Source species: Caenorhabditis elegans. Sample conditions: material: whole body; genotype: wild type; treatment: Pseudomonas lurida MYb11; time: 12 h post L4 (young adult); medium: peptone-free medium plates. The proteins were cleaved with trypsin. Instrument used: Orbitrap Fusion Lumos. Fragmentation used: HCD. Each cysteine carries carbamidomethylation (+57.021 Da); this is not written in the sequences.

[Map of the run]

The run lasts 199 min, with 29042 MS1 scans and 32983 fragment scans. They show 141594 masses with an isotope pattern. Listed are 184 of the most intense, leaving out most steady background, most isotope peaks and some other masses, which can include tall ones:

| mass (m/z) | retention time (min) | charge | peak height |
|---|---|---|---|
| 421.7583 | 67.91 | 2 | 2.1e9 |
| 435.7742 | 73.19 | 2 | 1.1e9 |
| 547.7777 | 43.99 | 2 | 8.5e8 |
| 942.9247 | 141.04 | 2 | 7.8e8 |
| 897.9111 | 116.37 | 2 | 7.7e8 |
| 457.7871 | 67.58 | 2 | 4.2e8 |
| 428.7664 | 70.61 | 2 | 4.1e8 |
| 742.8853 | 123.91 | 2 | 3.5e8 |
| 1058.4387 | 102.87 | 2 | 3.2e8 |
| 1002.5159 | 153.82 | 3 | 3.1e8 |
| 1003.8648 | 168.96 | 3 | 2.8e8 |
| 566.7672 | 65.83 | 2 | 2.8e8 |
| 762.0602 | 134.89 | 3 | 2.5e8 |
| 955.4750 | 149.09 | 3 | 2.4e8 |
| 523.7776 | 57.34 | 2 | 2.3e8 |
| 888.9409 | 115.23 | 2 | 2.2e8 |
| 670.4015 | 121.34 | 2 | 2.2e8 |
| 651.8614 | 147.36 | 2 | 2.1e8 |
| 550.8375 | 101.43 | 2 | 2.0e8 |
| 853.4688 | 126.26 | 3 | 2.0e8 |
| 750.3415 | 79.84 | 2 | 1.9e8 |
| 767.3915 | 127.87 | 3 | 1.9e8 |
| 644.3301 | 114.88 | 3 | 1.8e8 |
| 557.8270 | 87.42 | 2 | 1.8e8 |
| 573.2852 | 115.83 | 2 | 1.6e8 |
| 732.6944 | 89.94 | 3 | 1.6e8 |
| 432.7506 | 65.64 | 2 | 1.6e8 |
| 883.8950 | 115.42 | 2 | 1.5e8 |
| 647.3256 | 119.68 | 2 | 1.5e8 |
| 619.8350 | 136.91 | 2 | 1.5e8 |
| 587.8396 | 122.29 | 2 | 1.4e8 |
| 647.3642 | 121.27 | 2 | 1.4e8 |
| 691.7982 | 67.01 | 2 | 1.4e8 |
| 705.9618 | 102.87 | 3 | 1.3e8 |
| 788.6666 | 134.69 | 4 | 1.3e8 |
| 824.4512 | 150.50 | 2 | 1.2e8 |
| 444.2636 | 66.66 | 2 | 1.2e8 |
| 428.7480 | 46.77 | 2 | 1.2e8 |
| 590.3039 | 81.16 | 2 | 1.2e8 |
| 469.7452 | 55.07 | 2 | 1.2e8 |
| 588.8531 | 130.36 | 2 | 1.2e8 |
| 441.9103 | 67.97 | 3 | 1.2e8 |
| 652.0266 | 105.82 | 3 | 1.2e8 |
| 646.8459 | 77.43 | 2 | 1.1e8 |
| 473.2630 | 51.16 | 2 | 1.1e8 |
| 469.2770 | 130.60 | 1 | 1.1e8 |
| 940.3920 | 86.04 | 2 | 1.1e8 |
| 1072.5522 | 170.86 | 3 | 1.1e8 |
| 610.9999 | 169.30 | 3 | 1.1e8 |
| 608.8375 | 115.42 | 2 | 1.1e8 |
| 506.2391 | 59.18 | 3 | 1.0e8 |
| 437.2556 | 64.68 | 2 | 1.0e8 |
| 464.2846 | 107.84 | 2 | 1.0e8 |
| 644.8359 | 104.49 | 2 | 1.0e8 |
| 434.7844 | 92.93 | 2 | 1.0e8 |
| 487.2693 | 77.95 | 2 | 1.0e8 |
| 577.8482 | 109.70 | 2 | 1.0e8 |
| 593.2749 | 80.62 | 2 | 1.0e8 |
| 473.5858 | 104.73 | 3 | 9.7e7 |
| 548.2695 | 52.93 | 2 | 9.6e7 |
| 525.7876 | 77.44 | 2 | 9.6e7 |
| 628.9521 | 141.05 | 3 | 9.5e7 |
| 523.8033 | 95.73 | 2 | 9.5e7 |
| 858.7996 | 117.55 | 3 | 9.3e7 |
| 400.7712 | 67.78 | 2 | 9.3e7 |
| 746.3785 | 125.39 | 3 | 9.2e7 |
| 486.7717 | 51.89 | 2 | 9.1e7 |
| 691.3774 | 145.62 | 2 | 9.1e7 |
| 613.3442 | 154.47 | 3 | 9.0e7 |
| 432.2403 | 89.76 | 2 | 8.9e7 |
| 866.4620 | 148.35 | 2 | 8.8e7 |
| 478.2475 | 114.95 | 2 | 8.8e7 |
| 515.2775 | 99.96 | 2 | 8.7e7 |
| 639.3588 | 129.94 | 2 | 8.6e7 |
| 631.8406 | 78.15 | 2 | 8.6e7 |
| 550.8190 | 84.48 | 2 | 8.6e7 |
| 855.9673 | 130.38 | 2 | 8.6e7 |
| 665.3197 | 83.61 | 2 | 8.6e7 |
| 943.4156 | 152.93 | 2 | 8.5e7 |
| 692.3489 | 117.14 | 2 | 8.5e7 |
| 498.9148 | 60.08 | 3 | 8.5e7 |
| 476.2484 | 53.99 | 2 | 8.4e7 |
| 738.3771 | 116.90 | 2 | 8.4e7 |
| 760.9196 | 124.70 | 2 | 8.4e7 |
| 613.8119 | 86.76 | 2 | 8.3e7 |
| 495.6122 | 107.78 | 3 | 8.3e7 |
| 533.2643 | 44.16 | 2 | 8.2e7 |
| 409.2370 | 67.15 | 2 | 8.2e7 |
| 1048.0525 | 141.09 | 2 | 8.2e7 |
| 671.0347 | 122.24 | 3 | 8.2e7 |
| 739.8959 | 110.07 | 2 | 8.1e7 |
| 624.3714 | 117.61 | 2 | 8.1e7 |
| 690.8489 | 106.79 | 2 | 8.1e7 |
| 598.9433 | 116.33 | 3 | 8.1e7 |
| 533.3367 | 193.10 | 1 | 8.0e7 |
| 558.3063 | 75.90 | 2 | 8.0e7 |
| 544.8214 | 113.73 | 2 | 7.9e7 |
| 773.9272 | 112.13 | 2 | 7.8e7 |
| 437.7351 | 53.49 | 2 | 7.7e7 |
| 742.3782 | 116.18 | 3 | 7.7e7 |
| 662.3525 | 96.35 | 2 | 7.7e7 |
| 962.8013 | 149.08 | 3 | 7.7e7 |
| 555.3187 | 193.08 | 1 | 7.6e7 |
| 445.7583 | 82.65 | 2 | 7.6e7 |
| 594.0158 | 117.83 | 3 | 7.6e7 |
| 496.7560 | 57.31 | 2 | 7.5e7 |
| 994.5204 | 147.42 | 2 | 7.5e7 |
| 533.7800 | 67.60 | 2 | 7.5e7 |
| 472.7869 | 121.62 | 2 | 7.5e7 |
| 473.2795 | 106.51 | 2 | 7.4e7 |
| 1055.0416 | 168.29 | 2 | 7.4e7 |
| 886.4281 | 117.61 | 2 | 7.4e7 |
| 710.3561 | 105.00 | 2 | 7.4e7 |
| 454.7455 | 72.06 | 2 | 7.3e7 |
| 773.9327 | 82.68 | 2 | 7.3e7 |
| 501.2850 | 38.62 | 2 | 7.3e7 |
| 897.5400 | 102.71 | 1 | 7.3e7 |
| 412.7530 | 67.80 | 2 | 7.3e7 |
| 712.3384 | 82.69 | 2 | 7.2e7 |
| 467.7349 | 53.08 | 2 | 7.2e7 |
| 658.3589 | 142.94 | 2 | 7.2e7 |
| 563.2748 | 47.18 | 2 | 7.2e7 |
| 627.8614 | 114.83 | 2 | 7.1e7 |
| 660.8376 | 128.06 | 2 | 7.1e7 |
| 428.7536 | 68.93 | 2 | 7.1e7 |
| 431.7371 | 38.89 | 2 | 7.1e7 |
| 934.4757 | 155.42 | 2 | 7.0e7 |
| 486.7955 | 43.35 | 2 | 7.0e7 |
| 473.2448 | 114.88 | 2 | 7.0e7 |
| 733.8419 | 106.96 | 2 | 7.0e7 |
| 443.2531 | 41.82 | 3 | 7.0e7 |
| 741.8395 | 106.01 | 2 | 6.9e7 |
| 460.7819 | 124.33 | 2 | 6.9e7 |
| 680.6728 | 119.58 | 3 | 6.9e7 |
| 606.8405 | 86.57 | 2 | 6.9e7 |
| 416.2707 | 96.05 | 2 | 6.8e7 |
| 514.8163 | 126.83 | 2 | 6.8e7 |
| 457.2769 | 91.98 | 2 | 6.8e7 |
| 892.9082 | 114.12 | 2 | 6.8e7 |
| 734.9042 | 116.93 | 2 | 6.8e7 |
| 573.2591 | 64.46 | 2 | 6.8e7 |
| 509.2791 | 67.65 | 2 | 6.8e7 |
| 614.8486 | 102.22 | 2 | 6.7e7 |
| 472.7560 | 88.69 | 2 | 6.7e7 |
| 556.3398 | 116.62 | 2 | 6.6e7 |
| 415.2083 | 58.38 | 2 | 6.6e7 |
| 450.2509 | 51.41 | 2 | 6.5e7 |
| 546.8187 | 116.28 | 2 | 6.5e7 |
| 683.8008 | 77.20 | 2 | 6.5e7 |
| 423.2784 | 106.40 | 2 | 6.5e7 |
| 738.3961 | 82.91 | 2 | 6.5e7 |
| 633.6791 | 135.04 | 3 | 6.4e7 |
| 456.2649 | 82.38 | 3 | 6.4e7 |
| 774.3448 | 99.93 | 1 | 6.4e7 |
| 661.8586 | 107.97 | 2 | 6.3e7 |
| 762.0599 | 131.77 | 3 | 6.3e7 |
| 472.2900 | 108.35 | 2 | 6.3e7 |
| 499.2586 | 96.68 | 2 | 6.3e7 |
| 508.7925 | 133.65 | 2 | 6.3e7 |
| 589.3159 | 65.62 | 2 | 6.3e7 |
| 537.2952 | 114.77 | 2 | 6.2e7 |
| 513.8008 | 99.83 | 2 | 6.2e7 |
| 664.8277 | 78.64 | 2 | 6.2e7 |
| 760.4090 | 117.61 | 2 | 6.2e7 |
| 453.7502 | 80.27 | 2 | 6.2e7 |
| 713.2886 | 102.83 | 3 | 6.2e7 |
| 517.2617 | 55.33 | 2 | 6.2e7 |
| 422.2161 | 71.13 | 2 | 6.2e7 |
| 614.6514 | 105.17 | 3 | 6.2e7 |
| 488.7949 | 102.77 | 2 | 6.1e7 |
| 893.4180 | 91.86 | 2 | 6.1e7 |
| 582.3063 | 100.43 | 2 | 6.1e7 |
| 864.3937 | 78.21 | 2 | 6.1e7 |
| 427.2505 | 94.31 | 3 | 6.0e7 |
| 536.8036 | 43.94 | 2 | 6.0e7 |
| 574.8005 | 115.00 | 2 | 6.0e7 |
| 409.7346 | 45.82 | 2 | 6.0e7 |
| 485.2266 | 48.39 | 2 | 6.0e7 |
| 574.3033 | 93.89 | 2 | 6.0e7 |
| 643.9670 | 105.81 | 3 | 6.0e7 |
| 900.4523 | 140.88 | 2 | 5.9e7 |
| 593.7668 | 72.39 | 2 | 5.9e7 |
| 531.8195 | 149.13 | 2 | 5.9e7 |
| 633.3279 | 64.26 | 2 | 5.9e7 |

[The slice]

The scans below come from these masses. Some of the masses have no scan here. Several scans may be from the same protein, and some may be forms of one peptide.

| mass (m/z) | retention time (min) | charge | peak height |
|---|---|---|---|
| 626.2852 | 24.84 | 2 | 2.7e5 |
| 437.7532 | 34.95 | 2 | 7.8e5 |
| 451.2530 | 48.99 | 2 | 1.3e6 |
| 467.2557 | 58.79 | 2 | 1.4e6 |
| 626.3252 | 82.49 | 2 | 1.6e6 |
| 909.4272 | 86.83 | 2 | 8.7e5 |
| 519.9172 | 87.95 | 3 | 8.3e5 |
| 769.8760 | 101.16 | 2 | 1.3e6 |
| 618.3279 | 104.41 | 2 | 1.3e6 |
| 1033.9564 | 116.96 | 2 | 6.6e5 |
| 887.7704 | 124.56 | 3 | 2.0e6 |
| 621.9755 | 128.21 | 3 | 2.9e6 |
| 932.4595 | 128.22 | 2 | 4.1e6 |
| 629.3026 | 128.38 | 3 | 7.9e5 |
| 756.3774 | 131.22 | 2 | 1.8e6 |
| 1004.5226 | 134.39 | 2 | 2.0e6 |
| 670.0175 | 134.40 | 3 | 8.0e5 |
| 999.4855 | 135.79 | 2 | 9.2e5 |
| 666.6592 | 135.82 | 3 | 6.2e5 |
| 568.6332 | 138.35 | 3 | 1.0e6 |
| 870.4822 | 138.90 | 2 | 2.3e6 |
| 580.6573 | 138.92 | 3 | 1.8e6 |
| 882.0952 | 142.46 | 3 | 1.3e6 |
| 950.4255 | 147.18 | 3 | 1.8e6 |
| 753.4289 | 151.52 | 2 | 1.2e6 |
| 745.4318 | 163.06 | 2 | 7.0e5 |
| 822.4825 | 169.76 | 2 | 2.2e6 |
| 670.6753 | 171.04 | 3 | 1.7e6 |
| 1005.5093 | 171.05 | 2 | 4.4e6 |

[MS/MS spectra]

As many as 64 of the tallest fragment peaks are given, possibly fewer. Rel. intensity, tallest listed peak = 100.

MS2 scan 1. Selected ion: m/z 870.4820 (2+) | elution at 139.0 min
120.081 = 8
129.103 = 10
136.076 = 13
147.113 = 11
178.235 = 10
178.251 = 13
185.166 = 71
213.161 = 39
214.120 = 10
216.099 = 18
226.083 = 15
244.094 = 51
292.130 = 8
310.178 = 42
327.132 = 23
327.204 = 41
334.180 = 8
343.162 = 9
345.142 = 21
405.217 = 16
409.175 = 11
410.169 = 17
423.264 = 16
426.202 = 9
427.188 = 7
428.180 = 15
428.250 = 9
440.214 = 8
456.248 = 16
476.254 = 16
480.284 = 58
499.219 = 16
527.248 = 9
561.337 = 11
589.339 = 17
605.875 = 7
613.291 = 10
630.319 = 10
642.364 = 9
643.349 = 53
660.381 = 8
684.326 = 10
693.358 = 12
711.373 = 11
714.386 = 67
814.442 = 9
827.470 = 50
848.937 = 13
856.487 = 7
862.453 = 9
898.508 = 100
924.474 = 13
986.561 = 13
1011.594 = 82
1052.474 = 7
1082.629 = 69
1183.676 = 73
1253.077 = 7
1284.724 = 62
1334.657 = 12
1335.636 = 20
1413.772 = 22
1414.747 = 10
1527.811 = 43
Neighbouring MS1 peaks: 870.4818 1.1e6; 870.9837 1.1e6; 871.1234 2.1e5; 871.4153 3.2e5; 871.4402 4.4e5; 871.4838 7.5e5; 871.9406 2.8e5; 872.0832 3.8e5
Ions assigned: 129.103 -> y1-H2O | 136.076 -> imm Y | 147.113 -> y1 | 185.166 -> a2 | 213.161 -> b2 | 214.120 -> int VN | 216.099 -> int NE-CO | 226.083 -> int NE-H2O | 244.094 -> int NE | 292.130 -> int AYG | 310.178 -> y2 | 327.132 -> int NET-H2O | 327.204 -> b3 | 334.180 -> int YGI | 343.162 -> int VNE | 345.142 -> int NET | 405.217 -> int LAYG | 423.264 -> y3 | 428.250 -> a4 | 456.248 -> b4 | 480.284 -> y4 | 643.349 -> y5 | 711.373 -> b7-H2O | 714.386 -> y6 | 827.470 -> y7 | 898.508 -> y8 | 1011.594 -> y9 | 1082.629 -> y10 | 1183.676 -> y11 | 1284.724 -> y12 | 1413.772 -> y13 | 1527.811 -> y14
Proposed peptide: IVNETTAIALAYGIYK
How sure: 99%
Competing matches: nothing close

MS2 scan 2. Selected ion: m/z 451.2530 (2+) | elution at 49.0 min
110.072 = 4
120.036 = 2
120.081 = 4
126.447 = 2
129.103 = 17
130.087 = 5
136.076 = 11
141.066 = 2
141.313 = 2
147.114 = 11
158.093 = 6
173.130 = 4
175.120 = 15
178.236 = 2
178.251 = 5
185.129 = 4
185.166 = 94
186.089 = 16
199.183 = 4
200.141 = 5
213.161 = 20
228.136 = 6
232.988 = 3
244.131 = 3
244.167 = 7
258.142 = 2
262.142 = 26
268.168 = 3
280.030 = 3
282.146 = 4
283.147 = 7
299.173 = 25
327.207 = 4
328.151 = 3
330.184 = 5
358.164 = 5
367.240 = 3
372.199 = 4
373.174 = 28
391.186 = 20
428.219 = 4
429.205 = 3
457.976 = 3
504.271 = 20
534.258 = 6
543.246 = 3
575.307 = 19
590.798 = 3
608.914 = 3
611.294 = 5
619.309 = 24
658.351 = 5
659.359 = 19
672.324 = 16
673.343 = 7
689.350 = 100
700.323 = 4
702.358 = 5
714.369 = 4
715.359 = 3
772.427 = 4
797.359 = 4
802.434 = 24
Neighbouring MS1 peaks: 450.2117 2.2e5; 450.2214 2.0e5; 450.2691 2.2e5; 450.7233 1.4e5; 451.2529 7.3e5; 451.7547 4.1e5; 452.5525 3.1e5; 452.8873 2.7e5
Ions assigned: 129.103 -> y1-H2O | 130.087 -> y1-NH3 | 147.114 -> y1 | 158.093 -> int NA-CO | 185.129 -> int AI | 185.166 -> a2 | 186.089 -> int NA | 200.141 -> int IN-CO | 213.161 -> b2 | 228.136 -> int IN | 244.131 -> y2-H2O | 262.142 -> y2 | 299.173 -> int INA | 327.207 -> b3 | 358.164 -> int IED | 373.174 -> y3-H2O | 391.186 -> y3 | 428.219 -> int NAIE | 504.271 -> y4 | 575.307 -> y5 | 672.324 -> y6-NH3 | 689.350 -> y6 | 802.434 -> y7
Proposed peptide: VINAIEDK
How sure: 99%
Competing matches: nothing close

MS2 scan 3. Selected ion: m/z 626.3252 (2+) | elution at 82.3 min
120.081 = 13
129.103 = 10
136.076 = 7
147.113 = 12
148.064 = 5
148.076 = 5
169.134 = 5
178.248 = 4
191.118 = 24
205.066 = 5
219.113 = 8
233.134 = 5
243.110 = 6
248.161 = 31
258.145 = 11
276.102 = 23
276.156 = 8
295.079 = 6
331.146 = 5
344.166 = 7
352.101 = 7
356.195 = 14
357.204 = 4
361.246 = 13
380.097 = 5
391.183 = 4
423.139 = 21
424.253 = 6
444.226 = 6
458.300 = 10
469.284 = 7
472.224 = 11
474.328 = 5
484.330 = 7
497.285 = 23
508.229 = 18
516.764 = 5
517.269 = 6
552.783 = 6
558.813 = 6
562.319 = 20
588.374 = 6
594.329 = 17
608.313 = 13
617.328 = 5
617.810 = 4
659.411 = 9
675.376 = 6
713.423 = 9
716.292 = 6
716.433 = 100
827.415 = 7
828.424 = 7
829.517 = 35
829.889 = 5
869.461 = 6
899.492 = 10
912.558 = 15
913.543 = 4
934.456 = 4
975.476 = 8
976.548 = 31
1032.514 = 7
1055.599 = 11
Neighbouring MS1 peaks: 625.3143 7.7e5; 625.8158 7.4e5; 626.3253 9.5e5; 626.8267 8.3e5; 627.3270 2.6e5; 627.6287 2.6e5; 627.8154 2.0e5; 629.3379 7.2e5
Ions assigned: 129.103 -> y1-H2O | 147.113 -> y1 | 205.066 -> int GM[+15.9949] | 243.110 -> int GAN | 248.161 -> y2 | 276.102 -> b3 | 295.079 -> int M[+15.9949]M[+15.9949] | 352.101 -> int GM[+15.9949]M[+15.9949] | 356.195 -> int IGAN | 361.246 -> y3 | 423.139 -> b4 | 472.224 -> b5-CH4SO | 474.328 -> y4 | 588.374 -> y5 | 594.329 -> precursor-CH4SO 2+ | 617.328 -> precursor-H2O 2+ | 617.810 -> precursor-NH3 2+ | 659.411 -> y6 | 716.433 -> y7 | 827.415 -> b9-CH4SO | 829.517 -> y8 | 912.558 -> y9-CH4SO | 976.548 -> y9
Proposed peptide: AGM[+15.9949]M[+15.9949]IGANLITK
How sure: 99%
Competing matches: nothing close

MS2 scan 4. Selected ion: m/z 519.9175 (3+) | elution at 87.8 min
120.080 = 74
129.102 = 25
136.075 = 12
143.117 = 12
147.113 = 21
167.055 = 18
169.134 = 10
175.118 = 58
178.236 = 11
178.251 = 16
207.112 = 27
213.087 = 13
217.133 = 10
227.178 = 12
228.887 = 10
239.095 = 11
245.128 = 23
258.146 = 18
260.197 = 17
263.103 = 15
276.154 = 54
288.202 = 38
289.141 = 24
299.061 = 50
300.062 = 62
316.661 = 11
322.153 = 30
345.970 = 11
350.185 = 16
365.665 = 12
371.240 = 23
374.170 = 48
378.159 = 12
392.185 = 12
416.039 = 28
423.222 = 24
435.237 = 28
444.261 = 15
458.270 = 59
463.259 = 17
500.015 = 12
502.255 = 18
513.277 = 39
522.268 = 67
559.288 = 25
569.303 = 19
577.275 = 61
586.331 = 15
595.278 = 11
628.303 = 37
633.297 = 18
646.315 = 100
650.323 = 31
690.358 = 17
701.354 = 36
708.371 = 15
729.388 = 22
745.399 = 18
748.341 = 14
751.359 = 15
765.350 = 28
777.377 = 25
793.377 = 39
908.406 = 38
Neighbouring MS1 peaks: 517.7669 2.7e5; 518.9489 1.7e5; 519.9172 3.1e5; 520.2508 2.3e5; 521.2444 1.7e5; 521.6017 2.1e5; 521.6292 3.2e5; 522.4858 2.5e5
Ions assigned: 120.080 -> imm F | 175.118 -> y1 | 316.661 -> y5-H2O 2+ | 322.153 -> y2 | 371.240 -> y3-CH4SO | 374.170 -> y6-H2O 2+ | 435.237 -> y3 | 444.261 -> b4 | 458.270 -> y4-CH4SO | 522.268 -> y4 | 559.288 -> b5 | 586.331 -> y5-CH4SO | 628.303 -> b6-H2O | 633.297 -> y5-NH3 | 646.315 -> b6 | 650.323 -> y5 | 701.354 -> y6-CH4SO | 765.350 -> y6 | 793.377 -> b7 | 908.406 -> b8
Proposed peptide: KPAFDSFDQSIM[+15.9949]R
How sure: 99%
Competing matches: nothing close

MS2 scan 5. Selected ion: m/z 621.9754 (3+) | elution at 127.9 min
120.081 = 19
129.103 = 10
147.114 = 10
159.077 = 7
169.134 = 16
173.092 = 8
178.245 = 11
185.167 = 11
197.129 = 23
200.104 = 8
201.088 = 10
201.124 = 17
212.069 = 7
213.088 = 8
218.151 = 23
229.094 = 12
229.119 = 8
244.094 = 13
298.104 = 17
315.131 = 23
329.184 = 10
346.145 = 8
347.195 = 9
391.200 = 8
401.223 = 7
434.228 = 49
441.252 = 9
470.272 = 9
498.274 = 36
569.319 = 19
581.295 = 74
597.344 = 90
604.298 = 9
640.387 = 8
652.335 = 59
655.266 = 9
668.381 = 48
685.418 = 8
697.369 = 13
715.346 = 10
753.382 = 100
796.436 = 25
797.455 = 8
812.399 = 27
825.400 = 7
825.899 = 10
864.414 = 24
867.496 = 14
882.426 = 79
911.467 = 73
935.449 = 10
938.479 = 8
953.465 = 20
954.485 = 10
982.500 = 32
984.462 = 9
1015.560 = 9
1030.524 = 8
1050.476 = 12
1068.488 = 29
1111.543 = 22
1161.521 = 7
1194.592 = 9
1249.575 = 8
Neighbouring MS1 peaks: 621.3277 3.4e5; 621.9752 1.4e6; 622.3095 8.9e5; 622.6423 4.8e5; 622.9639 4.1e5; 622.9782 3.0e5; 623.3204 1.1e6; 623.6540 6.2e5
Ions assigned: 120.081 -> imm F | 129.103 -> y1-H2O | 147.114 -> y1 | 169.134 -> a2 | 173.092 -> int TA | 197.129 -> b2 | 200.104 -> int AQ | 201.088 -> int AE | 201.124 -> y2-NH3 | 218.151 -> y2 | 244.094 -> int QD | 315.131 -> int AQD | 329.184 -> y3-H2O | 347.195 -> y3 | 401.223 -> int PFGV | 434.228 -> y4 | 441.252 -> b4 | 498.274 -> b5 | 581.295 -> y5 | 597.344 -> b6 | 640.387 -> a7 | 652.335 -> y6 | 668.381 -> b7 | 753.382 -> y7 | 796.436 -> b8 | 825.400 -> y16-H2O 2+ | 825.899 -> y16-NH3 2+ | 864.414 -> y8-H2O | 882.426 -> y8 | 911.467 -> b9 | 935.449 -> y9-H2O | 953.465 -> y9 | 982.500 -> b10 | 1050.476 -> y10-H2O | 1068.488 -> y10 | 1111.543 -> b11 | 1194.592 -> b12-H2O | 1249.575 -> y12-H2O
Proposed peptide: VPPFGVAQDAETAFSEAK
How sure: 90%
Competing matches: PVPFGVAQDAETAFSEAK (prob. 5%)
The peaks leave doubt about the order of one residue pair.

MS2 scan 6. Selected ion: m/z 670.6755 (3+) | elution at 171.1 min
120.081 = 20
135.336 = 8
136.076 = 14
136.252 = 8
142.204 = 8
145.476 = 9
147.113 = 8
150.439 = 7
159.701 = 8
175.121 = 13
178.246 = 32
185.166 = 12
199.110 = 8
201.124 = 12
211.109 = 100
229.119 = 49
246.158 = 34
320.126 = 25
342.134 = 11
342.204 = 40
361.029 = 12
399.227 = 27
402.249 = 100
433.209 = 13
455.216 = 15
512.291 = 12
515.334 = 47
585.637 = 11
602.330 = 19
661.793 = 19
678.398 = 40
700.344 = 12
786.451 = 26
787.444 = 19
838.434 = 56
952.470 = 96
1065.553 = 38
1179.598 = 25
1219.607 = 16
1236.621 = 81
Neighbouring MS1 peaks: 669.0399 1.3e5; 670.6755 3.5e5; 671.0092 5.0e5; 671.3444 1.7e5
Ions assigned: 120.081 -> imm F | 136.076 -> imm Y | 175.121 -> y1 | 201.124 -> a2 | 211.109 -> b2-H2O | 229.119 -> b2 | 246.158 -> y2 | 320.126 -> int GFD | 342.204 -> b3 | 399.227 -> b4 | 402.249 -> y4 | 433.209 -> int LGFD | 515.334 -> y5 | 678.398 -> y6 | 838.434 -> y7 | 952.470 -> y8 | 1065.553 -> y9 | 1179.598 -> y10 | 1219.607 -> y11-NH3 | 1236.621 -> y11
Proposed peptide: [+42.0106]-SVLGFDIGNLNCYIGVAR
How sure: 99%
Competing matches: nothing close

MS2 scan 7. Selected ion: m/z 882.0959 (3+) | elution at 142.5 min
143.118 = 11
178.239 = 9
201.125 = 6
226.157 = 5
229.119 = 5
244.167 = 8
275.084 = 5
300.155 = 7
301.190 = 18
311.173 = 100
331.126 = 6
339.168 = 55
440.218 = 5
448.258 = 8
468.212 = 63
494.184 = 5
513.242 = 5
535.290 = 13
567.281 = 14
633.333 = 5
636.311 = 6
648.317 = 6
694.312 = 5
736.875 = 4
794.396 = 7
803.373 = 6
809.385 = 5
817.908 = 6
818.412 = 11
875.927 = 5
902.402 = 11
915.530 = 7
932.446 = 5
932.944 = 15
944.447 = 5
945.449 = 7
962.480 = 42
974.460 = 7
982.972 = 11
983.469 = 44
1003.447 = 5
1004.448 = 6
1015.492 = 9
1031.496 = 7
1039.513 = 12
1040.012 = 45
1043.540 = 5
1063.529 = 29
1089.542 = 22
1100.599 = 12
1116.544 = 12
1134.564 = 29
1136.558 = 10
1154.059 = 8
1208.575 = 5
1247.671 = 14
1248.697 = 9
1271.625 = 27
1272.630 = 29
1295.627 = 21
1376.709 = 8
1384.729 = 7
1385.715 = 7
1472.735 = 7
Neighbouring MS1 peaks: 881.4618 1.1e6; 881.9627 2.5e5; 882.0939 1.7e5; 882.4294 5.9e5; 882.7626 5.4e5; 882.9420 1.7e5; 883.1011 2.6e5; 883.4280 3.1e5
Ions assigned: 201.125 -> int SL | 226.157 -> y2-H2O | 229.119 -> int EV | 244.167 -> y2 | 300.155 -> int GIE | 301.190 -> y3 | 311.173 -> a4 | 331.126 -> int TND | 339.168 -> b4 | 440.218 -> a5 | 448.258 -> y4 | 468.212 -> b5 | 535.290 -> y5 | 567.281 -> b6 | 636.311 -> y12 2+ | 794.396 -> y7 | 809.385 -> y15-NH3 2+ | 817.908 -> y15 2+ | 818.412 -> y15 2+ 13C | 932.446 -> y17 2+ | 945.449 -> y9-NH3 | 962.480 -> y9 | 974.460 -> y18-NH3 2+ | 982.972 -> y18 2+ | 1039.513 -> y19 2+ | 1063.529 -> y10 | 1116.544 -> y11-H2O | 1134.564 -> y11 | 1271.625 -> y12 | 1272.630 -> y12 13C | 1384.729 -> y13
Proposed peptide: [-17.0265]-QGGIEVITNDYSLHATPACVSFGPK
How sure: 99%
Competing matches: nothing close

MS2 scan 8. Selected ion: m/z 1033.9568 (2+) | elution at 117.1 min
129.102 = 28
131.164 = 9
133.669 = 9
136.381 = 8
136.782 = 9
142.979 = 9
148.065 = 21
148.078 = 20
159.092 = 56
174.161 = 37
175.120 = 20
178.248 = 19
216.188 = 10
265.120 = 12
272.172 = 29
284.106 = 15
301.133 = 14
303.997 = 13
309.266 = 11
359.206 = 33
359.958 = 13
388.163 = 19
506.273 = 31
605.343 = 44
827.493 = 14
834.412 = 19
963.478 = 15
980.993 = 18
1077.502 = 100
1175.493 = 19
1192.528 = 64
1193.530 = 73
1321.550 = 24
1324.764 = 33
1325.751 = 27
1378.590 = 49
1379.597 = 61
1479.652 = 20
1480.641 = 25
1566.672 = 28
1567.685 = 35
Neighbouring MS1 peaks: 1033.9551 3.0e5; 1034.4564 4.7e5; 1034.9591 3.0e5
Ions assigned: 159.092 -> imm W | 175.120 -> y1 | 272.172 -> y2 | 301.133 -> int WN | 359.206 -> y3 | 388.163 -> int SWN | 506.273 -> y4 | 605.343 -> y5 | 834.412 -> y7 | 1077.502 -> y10 | 1175.493 -> y11-NH3 | 1192.528 -> y11 | 1193.530 -> y11 13C | 1378.590 -> y13 | 1379.597 -> y13 13C | 1479.652 -> y14 | 1566.672 -> y15 | 1567.685 -> y15 13C
Proposed peptide: LSWNSTGEN[+0.9840]GGENDVFSPR
How sure: 99%
Competing matches: nothing close

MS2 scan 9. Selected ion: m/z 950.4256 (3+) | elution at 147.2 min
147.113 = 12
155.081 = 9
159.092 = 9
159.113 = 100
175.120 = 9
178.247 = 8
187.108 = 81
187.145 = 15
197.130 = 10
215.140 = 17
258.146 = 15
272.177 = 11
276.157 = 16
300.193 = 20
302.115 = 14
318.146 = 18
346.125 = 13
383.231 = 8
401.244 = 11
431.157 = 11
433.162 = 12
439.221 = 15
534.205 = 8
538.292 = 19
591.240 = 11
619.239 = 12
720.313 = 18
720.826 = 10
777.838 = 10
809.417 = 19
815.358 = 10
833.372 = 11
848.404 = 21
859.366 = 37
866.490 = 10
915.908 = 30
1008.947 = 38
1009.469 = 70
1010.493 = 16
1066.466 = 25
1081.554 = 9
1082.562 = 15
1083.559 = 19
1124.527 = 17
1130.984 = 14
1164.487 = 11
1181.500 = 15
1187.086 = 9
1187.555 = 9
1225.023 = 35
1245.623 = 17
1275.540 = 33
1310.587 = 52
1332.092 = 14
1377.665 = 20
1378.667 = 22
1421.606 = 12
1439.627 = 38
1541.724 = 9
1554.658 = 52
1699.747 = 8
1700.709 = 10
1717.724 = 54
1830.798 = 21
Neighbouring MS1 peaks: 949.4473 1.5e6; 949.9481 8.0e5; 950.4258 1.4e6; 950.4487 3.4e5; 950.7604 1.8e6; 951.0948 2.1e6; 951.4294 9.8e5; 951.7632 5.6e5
Ions assigned: 147.113 -> y1 | 159.092 -> imm W | 159.113 -> a2 | 187.108 -> b2 | 187.145 -> int LT-CO | 197.130 -> int LT-H2O | 215.140 -> int LT | 258.146 -> y2-H2O | 276.157 -> y2 | 300.193 -> b3 | 302.115 -> int DW | 346.125 -> int TED | 383.231 -> b4-H2O | 401.244 -> b4 | 431.157 -> int EDW | 439.221 -> y3 | 538.292 -> y4 | 777.838 -> y13 2+ | 809.417 -> y6 | 859.366 -> y14 2+ | 915.908 -> y15 2+ | 1008.947 -> y16 2+ | 1066.466 -> y17 2+ | 1124.527 -> y9 | 1130.984 -> y18 2+ | 1181.500 -> y19 2+ | 1225.023 -> y20 2+ | 1275.540 -> y21 2+ | 1310.587 -> y11 | 1332.092 -> y22 2+ | 1439.627 -> y12 | 1554.658 -> y13 | 1700.709 -> y14-NH3 | 1717.724 -> y14 | 1830.798 -> y15
Proposed peptide: SVLTSTEDWLYDEGEDAERDVYEK
How sure: 99%
Competing matches: nothing close

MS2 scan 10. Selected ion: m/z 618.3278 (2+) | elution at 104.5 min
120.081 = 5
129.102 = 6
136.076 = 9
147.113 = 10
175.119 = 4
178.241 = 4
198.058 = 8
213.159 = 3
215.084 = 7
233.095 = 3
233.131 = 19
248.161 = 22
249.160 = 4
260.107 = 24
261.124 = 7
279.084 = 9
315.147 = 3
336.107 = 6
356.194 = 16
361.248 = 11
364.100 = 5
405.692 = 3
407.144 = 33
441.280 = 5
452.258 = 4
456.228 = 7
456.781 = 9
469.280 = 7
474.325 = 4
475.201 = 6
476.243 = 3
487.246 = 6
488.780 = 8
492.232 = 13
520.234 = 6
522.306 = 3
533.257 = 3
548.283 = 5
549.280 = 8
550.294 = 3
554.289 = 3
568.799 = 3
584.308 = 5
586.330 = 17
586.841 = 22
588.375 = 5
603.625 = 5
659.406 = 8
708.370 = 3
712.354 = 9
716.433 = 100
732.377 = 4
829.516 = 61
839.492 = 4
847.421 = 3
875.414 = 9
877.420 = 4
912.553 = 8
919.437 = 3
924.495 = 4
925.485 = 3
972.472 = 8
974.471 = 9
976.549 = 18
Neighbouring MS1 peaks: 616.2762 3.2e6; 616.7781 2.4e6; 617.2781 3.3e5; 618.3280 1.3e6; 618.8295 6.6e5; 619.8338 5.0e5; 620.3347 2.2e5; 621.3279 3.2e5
Against scan 3, the neutral mass is about 15.99 Da lighter. Recurring here: that scan's y2, y3, y4, y5, y6, y7, y8 and y9. Shifted by that mass: that scan's b3 to 260.107, b4 to 407.144.
Ions assigned: 129.102 -> y1-H2O | 147.113 -> y1 | 248.161 -> y2 | 260.107 -> b3 | 279.084 -> int MM[+15.9949] | 336.107 -> int GMM[+15.9949] | 356.194 -> int IGAN | 361.248 -> y3 | 407.144 -> b4 | 456.228 -> b5-CH4SO | 456.781 -> y9-CH4SO 2+ | 474.325 -> y4 | 488.780 -> y9 2+ | 492.232 -> a5 | 520.234 -> b5 | 586.330 -> precursor-CH4SO 2+ | 588.375 -> y5 | 659.406 -> y6 | 716.433 -> y7 | 829.516 -> y8 | 847.421 -> a9 | 875.414 -> b9 | 912.553 -> y9-CH4SO | 924.495 -> b10-CH4SO | 976.549 -> y9
Proposed peptide: AGMM[+15.9949]IGANLITK
How sure: 99%
Competing matches: nothing close

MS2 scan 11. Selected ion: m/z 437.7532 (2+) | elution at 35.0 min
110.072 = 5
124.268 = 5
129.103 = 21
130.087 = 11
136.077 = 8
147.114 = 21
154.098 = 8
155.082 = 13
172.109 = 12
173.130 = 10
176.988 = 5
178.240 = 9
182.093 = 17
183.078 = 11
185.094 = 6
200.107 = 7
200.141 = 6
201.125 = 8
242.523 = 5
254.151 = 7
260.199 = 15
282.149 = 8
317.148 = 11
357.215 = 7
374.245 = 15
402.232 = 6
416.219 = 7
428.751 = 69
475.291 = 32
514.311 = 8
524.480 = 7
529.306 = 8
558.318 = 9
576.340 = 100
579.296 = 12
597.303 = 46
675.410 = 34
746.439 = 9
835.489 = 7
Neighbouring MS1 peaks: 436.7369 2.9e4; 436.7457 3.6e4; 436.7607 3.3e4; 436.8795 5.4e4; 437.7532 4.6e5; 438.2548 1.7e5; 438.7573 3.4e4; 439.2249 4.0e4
Ions assigned: 129.103 -> y1-H2O | 130.087 -> y1-NH3 | 147.114 -> y1 | 172.109 -> a2 | 173.130 -> int VT-CO | 182.093 -> b2-H2O | 183.078 -> b2-NH3 | 200.107 -> b2 | 201.125 -> int VT | 260.199 -> y2 | 282.149 -> b3-NH3 | 317.148 -> int TTN | 357.215 -> y3-NH3 | 374.245 -> y3 | 416.219 -> int VTTN | 428.751 -> precursor-H2O 2+ | 475.291 -> y4 | 576.340 -> y5 | 597.303 -> b6-H2O | 675.410 -> y6 | 746.439 -> y7
Proposed peptide: QAVTTNIK
How sure: 99%
Competing matches: nothing close

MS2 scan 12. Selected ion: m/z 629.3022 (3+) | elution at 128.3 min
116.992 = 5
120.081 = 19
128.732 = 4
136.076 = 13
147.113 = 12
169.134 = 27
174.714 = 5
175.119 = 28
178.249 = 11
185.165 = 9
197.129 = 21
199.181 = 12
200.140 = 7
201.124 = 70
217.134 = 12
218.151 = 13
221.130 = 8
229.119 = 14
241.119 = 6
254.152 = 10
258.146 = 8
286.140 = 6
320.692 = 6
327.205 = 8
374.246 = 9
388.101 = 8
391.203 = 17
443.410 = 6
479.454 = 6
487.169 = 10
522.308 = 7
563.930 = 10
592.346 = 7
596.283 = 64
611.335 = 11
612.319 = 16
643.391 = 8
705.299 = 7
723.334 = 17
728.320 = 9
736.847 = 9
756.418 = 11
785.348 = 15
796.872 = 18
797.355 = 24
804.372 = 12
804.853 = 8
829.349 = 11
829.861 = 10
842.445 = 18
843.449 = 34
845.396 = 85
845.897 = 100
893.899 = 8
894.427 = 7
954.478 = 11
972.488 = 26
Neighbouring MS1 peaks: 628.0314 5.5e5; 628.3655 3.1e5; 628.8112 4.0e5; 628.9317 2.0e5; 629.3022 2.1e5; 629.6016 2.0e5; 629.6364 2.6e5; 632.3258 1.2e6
Ions assigned: 120.081 -> imm F | 147.113 -> y1 | 169.134 -> a2 | 197.129 -> b2 | 200.140 -> y2-H2O | 201.124 -> y2-NH3 | 218.151 -> y2 | 563.930 -> y16 3+ | 596.283 -> y17 3+ | 723.334 -> y14 2+ | 796.872 -> y15 2+ | 845.396 -> y16 2+ | 845.897 -> y16 2+ 13C
Proposed peptide: VPPFGVAQDAETAFSEAK with a sodium ion in place of a proton (+21.982 Da); the site is not settled
How sure: 40%
Competing matches: none of these (prob. 60%)

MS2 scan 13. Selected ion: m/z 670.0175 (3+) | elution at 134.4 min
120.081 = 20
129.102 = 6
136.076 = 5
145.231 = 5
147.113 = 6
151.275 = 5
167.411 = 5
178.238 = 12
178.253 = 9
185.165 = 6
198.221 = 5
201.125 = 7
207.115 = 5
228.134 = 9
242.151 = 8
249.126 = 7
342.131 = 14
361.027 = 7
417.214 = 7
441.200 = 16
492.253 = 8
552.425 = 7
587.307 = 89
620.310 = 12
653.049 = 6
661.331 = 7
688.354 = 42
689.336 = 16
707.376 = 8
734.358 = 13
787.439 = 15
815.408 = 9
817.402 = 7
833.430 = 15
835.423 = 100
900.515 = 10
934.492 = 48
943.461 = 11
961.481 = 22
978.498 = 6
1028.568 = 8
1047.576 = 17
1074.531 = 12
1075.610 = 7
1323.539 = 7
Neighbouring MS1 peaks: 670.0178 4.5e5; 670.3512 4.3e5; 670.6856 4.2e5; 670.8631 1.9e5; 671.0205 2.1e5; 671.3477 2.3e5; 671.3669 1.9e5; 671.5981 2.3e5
Ions assigned: 120.081 -> imm F | 129.102 -> y1-H2O | 147.113 -> y1 | 207.115 -> a2 | 228.134 -> int VQ | 242.151 -> int LQ | 249.126 -> int FT | 342.131 -> int PDE | 441.200 -> int PDEV | 492.253 -> b5 | 587.307 -> y5 | 620.310 -> b6 | 688.354 -> y6 | 734.358 -> b8 | 815.408 -> b9-H2O | 833.430 -> b9 | 835.423 -> y7 | 934.492 -> y8 | 943.461 -> b10-H2O | 961.481 -> b10 | 1047.576 -> y9
Proposed peptide: FSSGLQGGVQIVFTPDEVK
How sure: 99%
Competing matches: nothing close

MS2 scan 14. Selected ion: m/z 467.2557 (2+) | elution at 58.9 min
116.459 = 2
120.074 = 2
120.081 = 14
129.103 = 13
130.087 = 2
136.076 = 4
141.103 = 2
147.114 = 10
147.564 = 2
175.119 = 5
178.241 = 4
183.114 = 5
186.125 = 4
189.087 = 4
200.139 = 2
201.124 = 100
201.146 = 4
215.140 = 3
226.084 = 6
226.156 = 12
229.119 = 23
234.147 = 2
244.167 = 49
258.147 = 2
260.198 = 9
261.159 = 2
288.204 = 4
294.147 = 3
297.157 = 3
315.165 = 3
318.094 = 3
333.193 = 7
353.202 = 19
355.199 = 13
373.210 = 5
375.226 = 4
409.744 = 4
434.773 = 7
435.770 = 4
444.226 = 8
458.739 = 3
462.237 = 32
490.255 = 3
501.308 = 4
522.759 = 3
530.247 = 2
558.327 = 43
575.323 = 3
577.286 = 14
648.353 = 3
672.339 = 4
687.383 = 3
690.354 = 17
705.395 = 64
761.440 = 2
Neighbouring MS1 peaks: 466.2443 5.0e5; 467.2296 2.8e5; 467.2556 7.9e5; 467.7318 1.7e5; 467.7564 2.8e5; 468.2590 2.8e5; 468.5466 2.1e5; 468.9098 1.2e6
Ions assigned: 120.081 -> imm F | 129.103 -> y1-H2O | 130.087 -> y1-NH3 | 147.114 -> y1 | 186.125 -> int GK | 201.124 -> a2 | 226.156 -> y2-H2O | 229.119 -> b2 | 244.167 -> y2 | 258.147 -> int KE | 261.159 -> int LF | 333.193 -> int FGK | 353.202 -> y6 2+ | 355.199 -> y3-H2O | 373.210 -> y3 | 409.744 -> y7 2+ | 462.237 -> int FGKE | 501.308 -> y4 | 558.327 -> y5 | 672.339 -> b6-H2O | 687.383 -> y6-H2O | 690.354 -> b6 | 705.395 -> y6
Proposed peptide: DLFGKEPK
How sure: 99%
Competing matches: nothing close

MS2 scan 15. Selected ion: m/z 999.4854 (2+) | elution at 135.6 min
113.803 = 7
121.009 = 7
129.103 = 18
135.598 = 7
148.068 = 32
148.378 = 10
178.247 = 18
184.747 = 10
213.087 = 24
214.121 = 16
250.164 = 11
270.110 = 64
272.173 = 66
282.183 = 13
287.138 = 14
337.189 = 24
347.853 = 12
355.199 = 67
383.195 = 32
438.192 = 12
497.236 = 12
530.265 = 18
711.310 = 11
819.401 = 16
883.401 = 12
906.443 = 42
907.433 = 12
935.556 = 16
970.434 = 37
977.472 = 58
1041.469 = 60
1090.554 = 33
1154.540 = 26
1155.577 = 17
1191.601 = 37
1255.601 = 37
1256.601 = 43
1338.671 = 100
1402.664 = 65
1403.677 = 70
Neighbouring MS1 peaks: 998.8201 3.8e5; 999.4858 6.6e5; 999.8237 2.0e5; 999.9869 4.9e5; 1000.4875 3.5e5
Ions assigned: 214.121 -> b2 | 270.110 -> int PDG | 272.173 -> y2 | 383.195 -> int PDGI | 530.265 -> int PDGIF | 711.310 -> y5 | 819.401 -> y7-CH4SO | 883.401 -> y7 | 970.434 -> y8 | 977.472 -> y9-CH4SO | 1041.469 -> y9 | 1090.554 -> y10-CH4SO | 1154.540 -> y10 | 1191.601 -> y11-CH4SO | 1255.601 -> y11 | 1256.601 -> y11 13C | 1338.671 -> y12-CH4SO | 1402.664 -> y12 | 1403.677 -> y12 13C
Proposed peptide: VNPDGIFTIASATM[+15.9949]YEPR
How sure: 99%
Competing matches: nothing close

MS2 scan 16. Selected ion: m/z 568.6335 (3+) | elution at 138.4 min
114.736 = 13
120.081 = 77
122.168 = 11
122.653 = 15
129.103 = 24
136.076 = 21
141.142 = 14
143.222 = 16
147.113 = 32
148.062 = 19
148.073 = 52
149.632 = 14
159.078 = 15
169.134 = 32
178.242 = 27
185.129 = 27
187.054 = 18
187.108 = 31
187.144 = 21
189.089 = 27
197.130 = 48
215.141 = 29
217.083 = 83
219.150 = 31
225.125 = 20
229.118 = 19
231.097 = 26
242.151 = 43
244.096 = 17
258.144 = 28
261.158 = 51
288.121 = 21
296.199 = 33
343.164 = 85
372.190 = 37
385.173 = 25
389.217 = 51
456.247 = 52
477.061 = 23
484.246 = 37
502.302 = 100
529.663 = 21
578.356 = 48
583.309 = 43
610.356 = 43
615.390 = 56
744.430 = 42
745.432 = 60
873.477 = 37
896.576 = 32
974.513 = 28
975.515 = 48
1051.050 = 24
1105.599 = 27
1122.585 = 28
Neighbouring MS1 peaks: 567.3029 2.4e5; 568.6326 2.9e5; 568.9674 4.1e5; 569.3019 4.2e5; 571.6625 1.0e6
Ions assigned: 120.081 -> imm F | 129.103 -> y1-H2O | 147.113 -> y1 | 189.089 -> a2 | 217.083 -> b2 | 261.158 -> y2 | 288.121 -> b3 | 296.199 -> int PVV | 372.190 -> y3-NH3 | 385.173 -> b4 | 389.217 -> y3 | 456.247 -> a5 | 484.246 -> b5 | 502.302 -> y4 | 583.309 -> b6 | 615.390 -> y5 | 744.430 -> y6 | 873.477 -> y7 | 974.513 -> y8
Proposed peptide: TDAPVVFTEEILQNK
How sure: 99%
Competing matches: nothing close

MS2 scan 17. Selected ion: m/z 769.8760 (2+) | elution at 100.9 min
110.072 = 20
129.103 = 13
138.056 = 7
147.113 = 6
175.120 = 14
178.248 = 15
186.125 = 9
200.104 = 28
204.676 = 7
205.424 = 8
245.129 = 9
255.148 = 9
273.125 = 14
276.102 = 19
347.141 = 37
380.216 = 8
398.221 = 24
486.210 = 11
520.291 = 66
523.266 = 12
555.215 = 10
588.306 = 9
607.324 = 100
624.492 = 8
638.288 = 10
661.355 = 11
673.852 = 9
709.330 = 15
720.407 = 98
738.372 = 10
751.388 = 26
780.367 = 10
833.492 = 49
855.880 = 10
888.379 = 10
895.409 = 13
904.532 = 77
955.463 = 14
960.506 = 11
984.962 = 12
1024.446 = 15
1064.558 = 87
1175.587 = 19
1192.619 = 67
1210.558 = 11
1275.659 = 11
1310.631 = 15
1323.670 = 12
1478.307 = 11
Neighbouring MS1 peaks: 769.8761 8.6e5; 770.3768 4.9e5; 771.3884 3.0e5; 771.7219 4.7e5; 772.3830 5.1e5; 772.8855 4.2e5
Ions assigned: 175.120 -> y1 | 200.104 -> b3 | 276.102 -> int M[+15.9949]Q | 347.141 -> b4 | 520.291 -> y4 | 588.306 -> y10-NH3 2+ | 607.324 -> y5 | 720.407 -> y6 | 833.492 -> y7 | 904.532 -> y8 | 1064.558 -> y9 | 1175.587 -> y10-NH3 | 1192.619 -> y10 | 1275.659 -> y11-CH4SO
Proposed peptide: GAAM[+15.9949]QCAILSPTFR
How sure: 99%
Competing matches: nothing close

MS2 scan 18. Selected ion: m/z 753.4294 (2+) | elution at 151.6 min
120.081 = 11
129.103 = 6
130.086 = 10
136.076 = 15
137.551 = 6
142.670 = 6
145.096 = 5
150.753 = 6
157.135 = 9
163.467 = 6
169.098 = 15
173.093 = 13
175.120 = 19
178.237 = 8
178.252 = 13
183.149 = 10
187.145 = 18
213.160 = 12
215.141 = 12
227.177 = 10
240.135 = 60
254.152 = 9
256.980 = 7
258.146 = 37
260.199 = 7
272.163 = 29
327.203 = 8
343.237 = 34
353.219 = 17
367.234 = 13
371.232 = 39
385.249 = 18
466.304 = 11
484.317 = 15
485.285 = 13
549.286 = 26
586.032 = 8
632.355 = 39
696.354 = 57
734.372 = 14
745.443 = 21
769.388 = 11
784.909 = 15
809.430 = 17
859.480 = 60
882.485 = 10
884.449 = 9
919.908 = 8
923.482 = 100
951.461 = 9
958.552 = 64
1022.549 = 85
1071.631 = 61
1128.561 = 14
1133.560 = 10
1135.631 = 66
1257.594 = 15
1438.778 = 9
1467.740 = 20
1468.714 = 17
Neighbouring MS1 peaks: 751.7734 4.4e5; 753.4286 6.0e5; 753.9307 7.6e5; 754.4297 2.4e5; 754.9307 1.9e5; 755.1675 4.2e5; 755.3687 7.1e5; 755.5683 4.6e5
Ions assigned: 120.081 -> imm F | 169.098 -> b2-H2O | 175.120 -> y1 | 213.160 -> int LV | 227.177 -> int IL | 240.135 -> b3-H2O | 254.152 -> int SAI-H2O | 258.146 -> b3 | 272.163 -> int SAI | 327.203 -> int LVN | 343.237 -> a4 | 353.219 -> b4-H2O | 371.232 -> b4 | 385.249 -> int SAIL | 466.304 -> b5-H2O | 484.317 -> b5 | 485.285 -> y5-CH4SO | 549.286 -> y5 | 632.355 -> y6-CH4SO | 696.354 -> y6 | 745.443 -> y7-CH4SO | 809.430 -> y7 | 859.480 -> y8-CH4SO | 923.482 -> y8 | 958.552 -> y9-CH4SO | 1022.549 -> y9 | 1071.631 -> b11 | 1135.631 -> y10
Proposed peptide: VSAILVNIFGGIM[+15.9949]R
How sure: 99%
Competing matches: nothing close

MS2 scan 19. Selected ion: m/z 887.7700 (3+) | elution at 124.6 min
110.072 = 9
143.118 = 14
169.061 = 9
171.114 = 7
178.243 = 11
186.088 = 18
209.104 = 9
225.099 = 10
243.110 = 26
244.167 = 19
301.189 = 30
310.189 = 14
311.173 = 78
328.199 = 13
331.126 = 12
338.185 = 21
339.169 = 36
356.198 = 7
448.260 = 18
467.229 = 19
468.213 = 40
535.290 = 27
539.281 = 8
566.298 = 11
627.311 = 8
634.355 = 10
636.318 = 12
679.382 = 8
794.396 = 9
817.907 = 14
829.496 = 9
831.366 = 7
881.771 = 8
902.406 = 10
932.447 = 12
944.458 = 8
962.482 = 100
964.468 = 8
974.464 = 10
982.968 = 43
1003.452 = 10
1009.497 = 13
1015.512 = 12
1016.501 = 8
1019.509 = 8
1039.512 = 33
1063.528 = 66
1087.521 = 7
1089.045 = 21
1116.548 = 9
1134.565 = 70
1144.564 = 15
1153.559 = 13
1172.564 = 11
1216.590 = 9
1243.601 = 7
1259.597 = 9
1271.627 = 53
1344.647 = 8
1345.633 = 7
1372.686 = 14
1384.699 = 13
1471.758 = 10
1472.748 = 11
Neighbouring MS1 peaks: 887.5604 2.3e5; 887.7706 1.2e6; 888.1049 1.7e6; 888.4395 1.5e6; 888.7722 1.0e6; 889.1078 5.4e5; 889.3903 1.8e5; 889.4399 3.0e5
Relative to scan 7, the neutral mass is about 17.02 Da heavier. Shared peaks include that scan's y11, y12, y12 2+, y13, y15 2+, y17 2+, y18 2+ and y19 2+. Moved by the same mass: scan 7's b4 to 356.198.
Ions assigned: 110.072 -> imm H | 143.118 -> int GI-CO | 169.061 -> b2-NH3 | 171.114 -> int GI | 186.088 -> b2 | 209.104 -> int HA | 225.099 -> b3-H2O | 243.110 -> b3 | 244.167 -> y2 | 301.189 -> y3 | 328.199 -> a4 | 331.126 -> int TND | 338.185 -> b4-H2O | 339.169 -> b4-NH3 | 356.198 -> b4 | 448.260 -> y4 | 467.229 -> b5-H2O | 468.213 -> b5-NH3 | 535.290 -> y5 | 566.298 -> b6-H2O | 627.311 -> y12-H2O 2+ | 634.355 -> y6 | 636.318 -> y12 2+ | 679.382 -> b7-H2O | 794.396 -> y7 | 817.907 -> y15 2+ | 881.771 -> precursor-H2O 3+ | 932.447 -> y17 2+ | 962.482 -> y9 | 974.464 -> y18-NH3 2+ | 982.968 -> y18 2+ | 1009.497 -> b10-H2O | 1039.512 -> y19 2+ | 1063.528 -> y10 | 1089.045 -> y20 2+ | 1116.548 -> y11-H2O | 1134.565 -> y11 | 1144.564 -> y21-H2O 2+ | 1153.559 -> y21 2+ | 1172.564 -> b11-H2O | 1259.597 -> b12-H2O | 1271.627 -> y12 | 1372.686 -> b13-H2O | 1384.699 -> y13 | 1471.758 -> y14
Proposed peptide: QGGIEVITNDYSLHATPACVSFGPK
How sure: 99%
Competing matches: nothing close

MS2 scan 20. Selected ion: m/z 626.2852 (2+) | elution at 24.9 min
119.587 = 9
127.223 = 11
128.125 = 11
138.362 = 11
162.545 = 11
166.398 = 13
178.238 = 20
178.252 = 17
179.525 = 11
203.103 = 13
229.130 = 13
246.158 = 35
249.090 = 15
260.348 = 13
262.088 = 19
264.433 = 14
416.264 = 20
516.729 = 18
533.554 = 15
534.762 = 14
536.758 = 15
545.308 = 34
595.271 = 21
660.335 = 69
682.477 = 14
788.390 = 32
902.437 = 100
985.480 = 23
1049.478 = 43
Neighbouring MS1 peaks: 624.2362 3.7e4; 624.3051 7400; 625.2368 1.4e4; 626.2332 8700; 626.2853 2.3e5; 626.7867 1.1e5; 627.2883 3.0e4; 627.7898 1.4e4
Ions assigned: 203.103 -> b2 | 229.130 -> y2-NH3 | 246.158 -> y2 | 249.090 -> int TM[+15.9949] | 262.088 -> int M[+15.9949]N | 416.264 -> y4 | 516.729 -> y9-NH3 2+ | 545.308 -> y5 | 660.335 -> y6 | 788.390 -> y7 | 902.437 -> y8 | 985.480 -> y9-CH4SO | 1049.478 -> y9
Proposed peptide: TTM[+15.9949]NQDEAVAR
How sure: 99%
Competing matches: nothing close

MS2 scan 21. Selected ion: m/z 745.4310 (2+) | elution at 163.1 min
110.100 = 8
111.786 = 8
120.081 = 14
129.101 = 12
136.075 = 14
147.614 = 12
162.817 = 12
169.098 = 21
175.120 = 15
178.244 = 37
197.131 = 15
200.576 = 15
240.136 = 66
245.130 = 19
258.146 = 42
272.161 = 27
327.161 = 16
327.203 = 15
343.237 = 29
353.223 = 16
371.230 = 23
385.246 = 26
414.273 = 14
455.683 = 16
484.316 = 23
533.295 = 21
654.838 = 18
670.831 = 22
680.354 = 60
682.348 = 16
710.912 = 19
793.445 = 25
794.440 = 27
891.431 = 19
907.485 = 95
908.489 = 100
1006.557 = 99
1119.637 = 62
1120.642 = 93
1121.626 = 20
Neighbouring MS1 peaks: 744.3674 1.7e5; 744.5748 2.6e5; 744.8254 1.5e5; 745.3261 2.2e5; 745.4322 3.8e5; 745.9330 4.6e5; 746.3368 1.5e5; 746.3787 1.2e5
Relative to scan 18, this peptide measures about 16.00 Da lighter. Shared peaks include that scan's b3, b4, b5 and y1. Moved by the same mass: scan 18's y5 to 533.295, y6 to 680.354, y7 to 793.445, y8 to 907.485, y9 to 1006.557.
Ions assigned: 120.081 -> imm F | 169.098 -> b2-H2O | 175.120 -> y1 | 240.136 -> b3-H2O | 258.146 -> b3 | 272.161 -> int SAI | 327.203 -> int LVN | 343.237 -> a4 | 353.223 -> b4-H2O | 371.230 -> b4 | 385.246 -> int SAIL | 484.316 -> b5 | 533.295 -> y5 | 680.354 -> y6 | 793.445 -> y7 | 907.485 -> y8 | 908.489 -> y8 13C | 1006.557 -> y9 | 1119.637 -> y10
Proposed peptide: VSAILVNIFGGIMR
How sure: 99%
Competing matches: nothing close

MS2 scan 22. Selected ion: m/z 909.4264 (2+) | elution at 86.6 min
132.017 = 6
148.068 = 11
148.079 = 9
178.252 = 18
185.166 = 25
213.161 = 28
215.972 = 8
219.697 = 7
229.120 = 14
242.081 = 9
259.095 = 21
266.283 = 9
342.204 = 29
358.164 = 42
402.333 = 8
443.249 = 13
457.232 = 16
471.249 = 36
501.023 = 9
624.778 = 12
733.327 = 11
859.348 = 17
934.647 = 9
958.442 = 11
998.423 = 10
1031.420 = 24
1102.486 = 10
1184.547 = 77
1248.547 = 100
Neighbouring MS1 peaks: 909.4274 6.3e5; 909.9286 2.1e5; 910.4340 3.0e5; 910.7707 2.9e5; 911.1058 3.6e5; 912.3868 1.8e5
Ions assigned: 185.166 -> a2 | 213.161 -> b2 | 229.120 -> int VE | 259.095 -> int EE | 342.204 -> b3 | 358.164 -> int VEE | 443.249 -> a4 | 457.232 -> int VEEV | 471.249 -> b4 | 624.778 -> y12 2+ | 1184.547 -> y12-CH4SO | 1248.547 -> y12
Proposed peptide: IVEEVPAEAM[+15.9949]EVDGDAK
How sure: 90%
Competing matches: nothing close

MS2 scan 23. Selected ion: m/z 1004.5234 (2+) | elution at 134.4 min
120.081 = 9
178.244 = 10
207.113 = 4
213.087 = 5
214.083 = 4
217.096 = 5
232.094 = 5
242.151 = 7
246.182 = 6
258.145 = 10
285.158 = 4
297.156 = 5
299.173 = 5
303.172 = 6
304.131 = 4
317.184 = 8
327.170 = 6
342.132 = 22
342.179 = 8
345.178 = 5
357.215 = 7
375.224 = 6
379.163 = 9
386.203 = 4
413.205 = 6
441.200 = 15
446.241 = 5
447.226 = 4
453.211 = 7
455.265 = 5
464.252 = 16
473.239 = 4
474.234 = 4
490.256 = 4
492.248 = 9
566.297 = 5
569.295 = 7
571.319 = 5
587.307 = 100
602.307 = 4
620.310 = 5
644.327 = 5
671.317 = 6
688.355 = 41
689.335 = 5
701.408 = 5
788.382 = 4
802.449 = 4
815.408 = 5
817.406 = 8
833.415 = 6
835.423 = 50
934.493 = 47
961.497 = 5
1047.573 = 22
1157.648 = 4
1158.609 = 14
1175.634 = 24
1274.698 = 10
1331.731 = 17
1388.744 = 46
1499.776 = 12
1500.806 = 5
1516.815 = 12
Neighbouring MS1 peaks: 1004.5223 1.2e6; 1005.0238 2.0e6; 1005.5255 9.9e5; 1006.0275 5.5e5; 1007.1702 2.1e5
Same neutral mass as scan 13, in a different charge state and at about the same time. Recurring here: scan 13's b6, b9, b10, y5, y6, y7, y8 and y9.
Ions assigned: 120.081 -> imm F | 207.113 -> a2 | 213.087 -> int PD | 214.083 -> int SSG-H2O | 217.096 -> b2-H2O | 232.094 -> int SSG | 242.151 -> int LQ | 246.182 -> y2 | 258.145 -> int SGL | 285.158 -> int GVQ | 299.173 -> int GLQ | 304.131 -> b3-H2O | 342.132 -> int PDE | 342.179 -> int QGGV | 345.178 -> int SSGL | 357.215 -> y3-H2O | 375.224 -> y3 | 379.163 -> b4 | 386.203 -> int SGLQ | 441.200 -> int PDEV | 464.252 -> a5 | 474.234 -> b5-H2O | 490.256 -> y4 | 492.248 -> b5 | 569.295 -> y5-H2O | 587.307 -> y5 | 602.307 -> b6-H2O | 620.310 -> b6 | 671.317 -> y6-NH3 | 688.355 -> y6 | 815.408 -> b9-H2O | 817.406 -> y7-H2O | 833.415 -> b9 | 835.423 -> y7 | 934.493 -> y8 | 961.497 -> b10 | 1047.573 -> y9 | 1157.648 -> y10-H2O | 1158.609 -> y10-NH3 | 1175.634 -> y10 | 1274.698 -> y11 | 1331.731 -> y12 | 1388.744 -> y13 | 1499.776 -> y14-NH3 | 1500.806 -> b15-H2O | 1516.815 -> y14
Proposed peptide: FSSGLQGGVQIVFTPDEVK
How sure: 99%
Competing matches: nothing close

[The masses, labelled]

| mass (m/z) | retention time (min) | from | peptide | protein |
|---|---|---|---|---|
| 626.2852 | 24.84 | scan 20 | TTM[+15.9949]NQDEAVAR | hsp-110 |
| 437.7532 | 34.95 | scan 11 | QAVTTNIK | hsp-110 |
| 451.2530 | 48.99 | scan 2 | VINAIEDK | hsp-110 |
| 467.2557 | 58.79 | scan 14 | DLFGKEPK | hsp-110 |
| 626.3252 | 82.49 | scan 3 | AGM[+15.9949]M[+15.9949]IGANLITK | suca-1 |
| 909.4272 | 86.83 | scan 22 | IVEEVPAEAM[+15.9949]EVDGDAK | hsp-110 |
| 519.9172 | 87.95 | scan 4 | KPAFDSFDQSIM[+15.9949]R | hsp-110 |
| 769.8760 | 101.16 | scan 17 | GAAM[+15.9949]QCAILSPTFR | hsp-110 |
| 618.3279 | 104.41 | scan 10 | AGMM[+15.9949]IGANLITK | suca-1 |
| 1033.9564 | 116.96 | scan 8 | LSWNSTGEN[+0.9840]GGENDVFSPR | hsp-110 |
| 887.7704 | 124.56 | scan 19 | QGGIEVITNDYSLHATPACVSFGPK | hsp-110 |
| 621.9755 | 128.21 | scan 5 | VPPFGVAQDAETAFSEAK | suca-1 |
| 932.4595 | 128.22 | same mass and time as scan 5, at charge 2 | VPPFGVAQDAETAFSEAK | suca-1 |
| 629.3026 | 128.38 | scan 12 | VPPFGVAQDAETAFSEAK + a sodium ion in place of a proton (+21.982 Da) (site open) (only a guess) | suca-1, if the peptide is right |
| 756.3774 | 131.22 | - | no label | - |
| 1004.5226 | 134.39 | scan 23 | FSSGLQGGVQIVFTPDEVK | suca-1 |
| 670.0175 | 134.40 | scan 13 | FSSGLQGGVQIVFTPDEVK | suca-1 |
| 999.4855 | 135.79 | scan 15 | VNPDGIFTIASATM[+15.9949]YEPR | hsp-110 |
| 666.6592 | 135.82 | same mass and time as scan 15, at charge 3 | VNPDGIFTIASATM[+15.9949]YEPR | hsp-110 |
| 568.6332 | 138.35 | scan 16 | TDAPVVFTEEILQNK | hsp-110 |
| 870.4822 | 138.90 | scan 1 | IVNETTAIALAYGIYK | hsp-110 |
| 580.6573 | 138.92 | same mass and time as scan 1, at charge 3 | IVNETTAIALAYGIYK | hsp-110 |
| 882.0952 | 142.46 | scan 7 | [-17.0265]-QGGIEVITNDYSLHATPACVSFGPK | hsp-110 |
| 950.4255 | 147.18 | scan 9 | SVLTSTEDWLYDEGEDAERDVYEK | hsp-110 |
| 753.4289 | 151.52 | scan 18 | VSAILVNIFGGIM[+15.9949]R | suca-1 |
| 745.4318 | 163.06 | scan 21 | VSAILVNIFGGIMR | suca-1 |
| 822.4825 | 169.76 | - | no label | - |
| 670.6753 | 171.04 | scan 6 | [+42.0106]-SVLGFDIGNLNCYIGVAR | hsp-110 |
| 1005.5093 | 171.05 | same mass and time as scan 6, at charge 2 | [+42.0106]-SVLGFDIGNLNCYIGVAR | hsp-110 |

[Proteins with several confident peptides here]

- Scans 1, 2, 4, 6, 7, 8, 9, 11, 14, 15, 16, 17, 19, 20 and 22: 14 peptides of Heat shock protein 110 (hsp-110, Q05036). These scans cover residues 2-44, 54-61, 172-187, 359-391, 407-425, 486-520, 609-632, 655-667, 693-700 and 717-731 of its 776 residues.
- Scans 3, 5, 10, 13, 18, 21 and 23: 4 peptides of Succinate--CoA ligase [ADP-forming] subunit beta, mitochondrial (suca-1, P53588). These scans cover residues 42-59, 82-100, 103-114 and 342-355 of its 435 residues. Scan 12 may belong here too.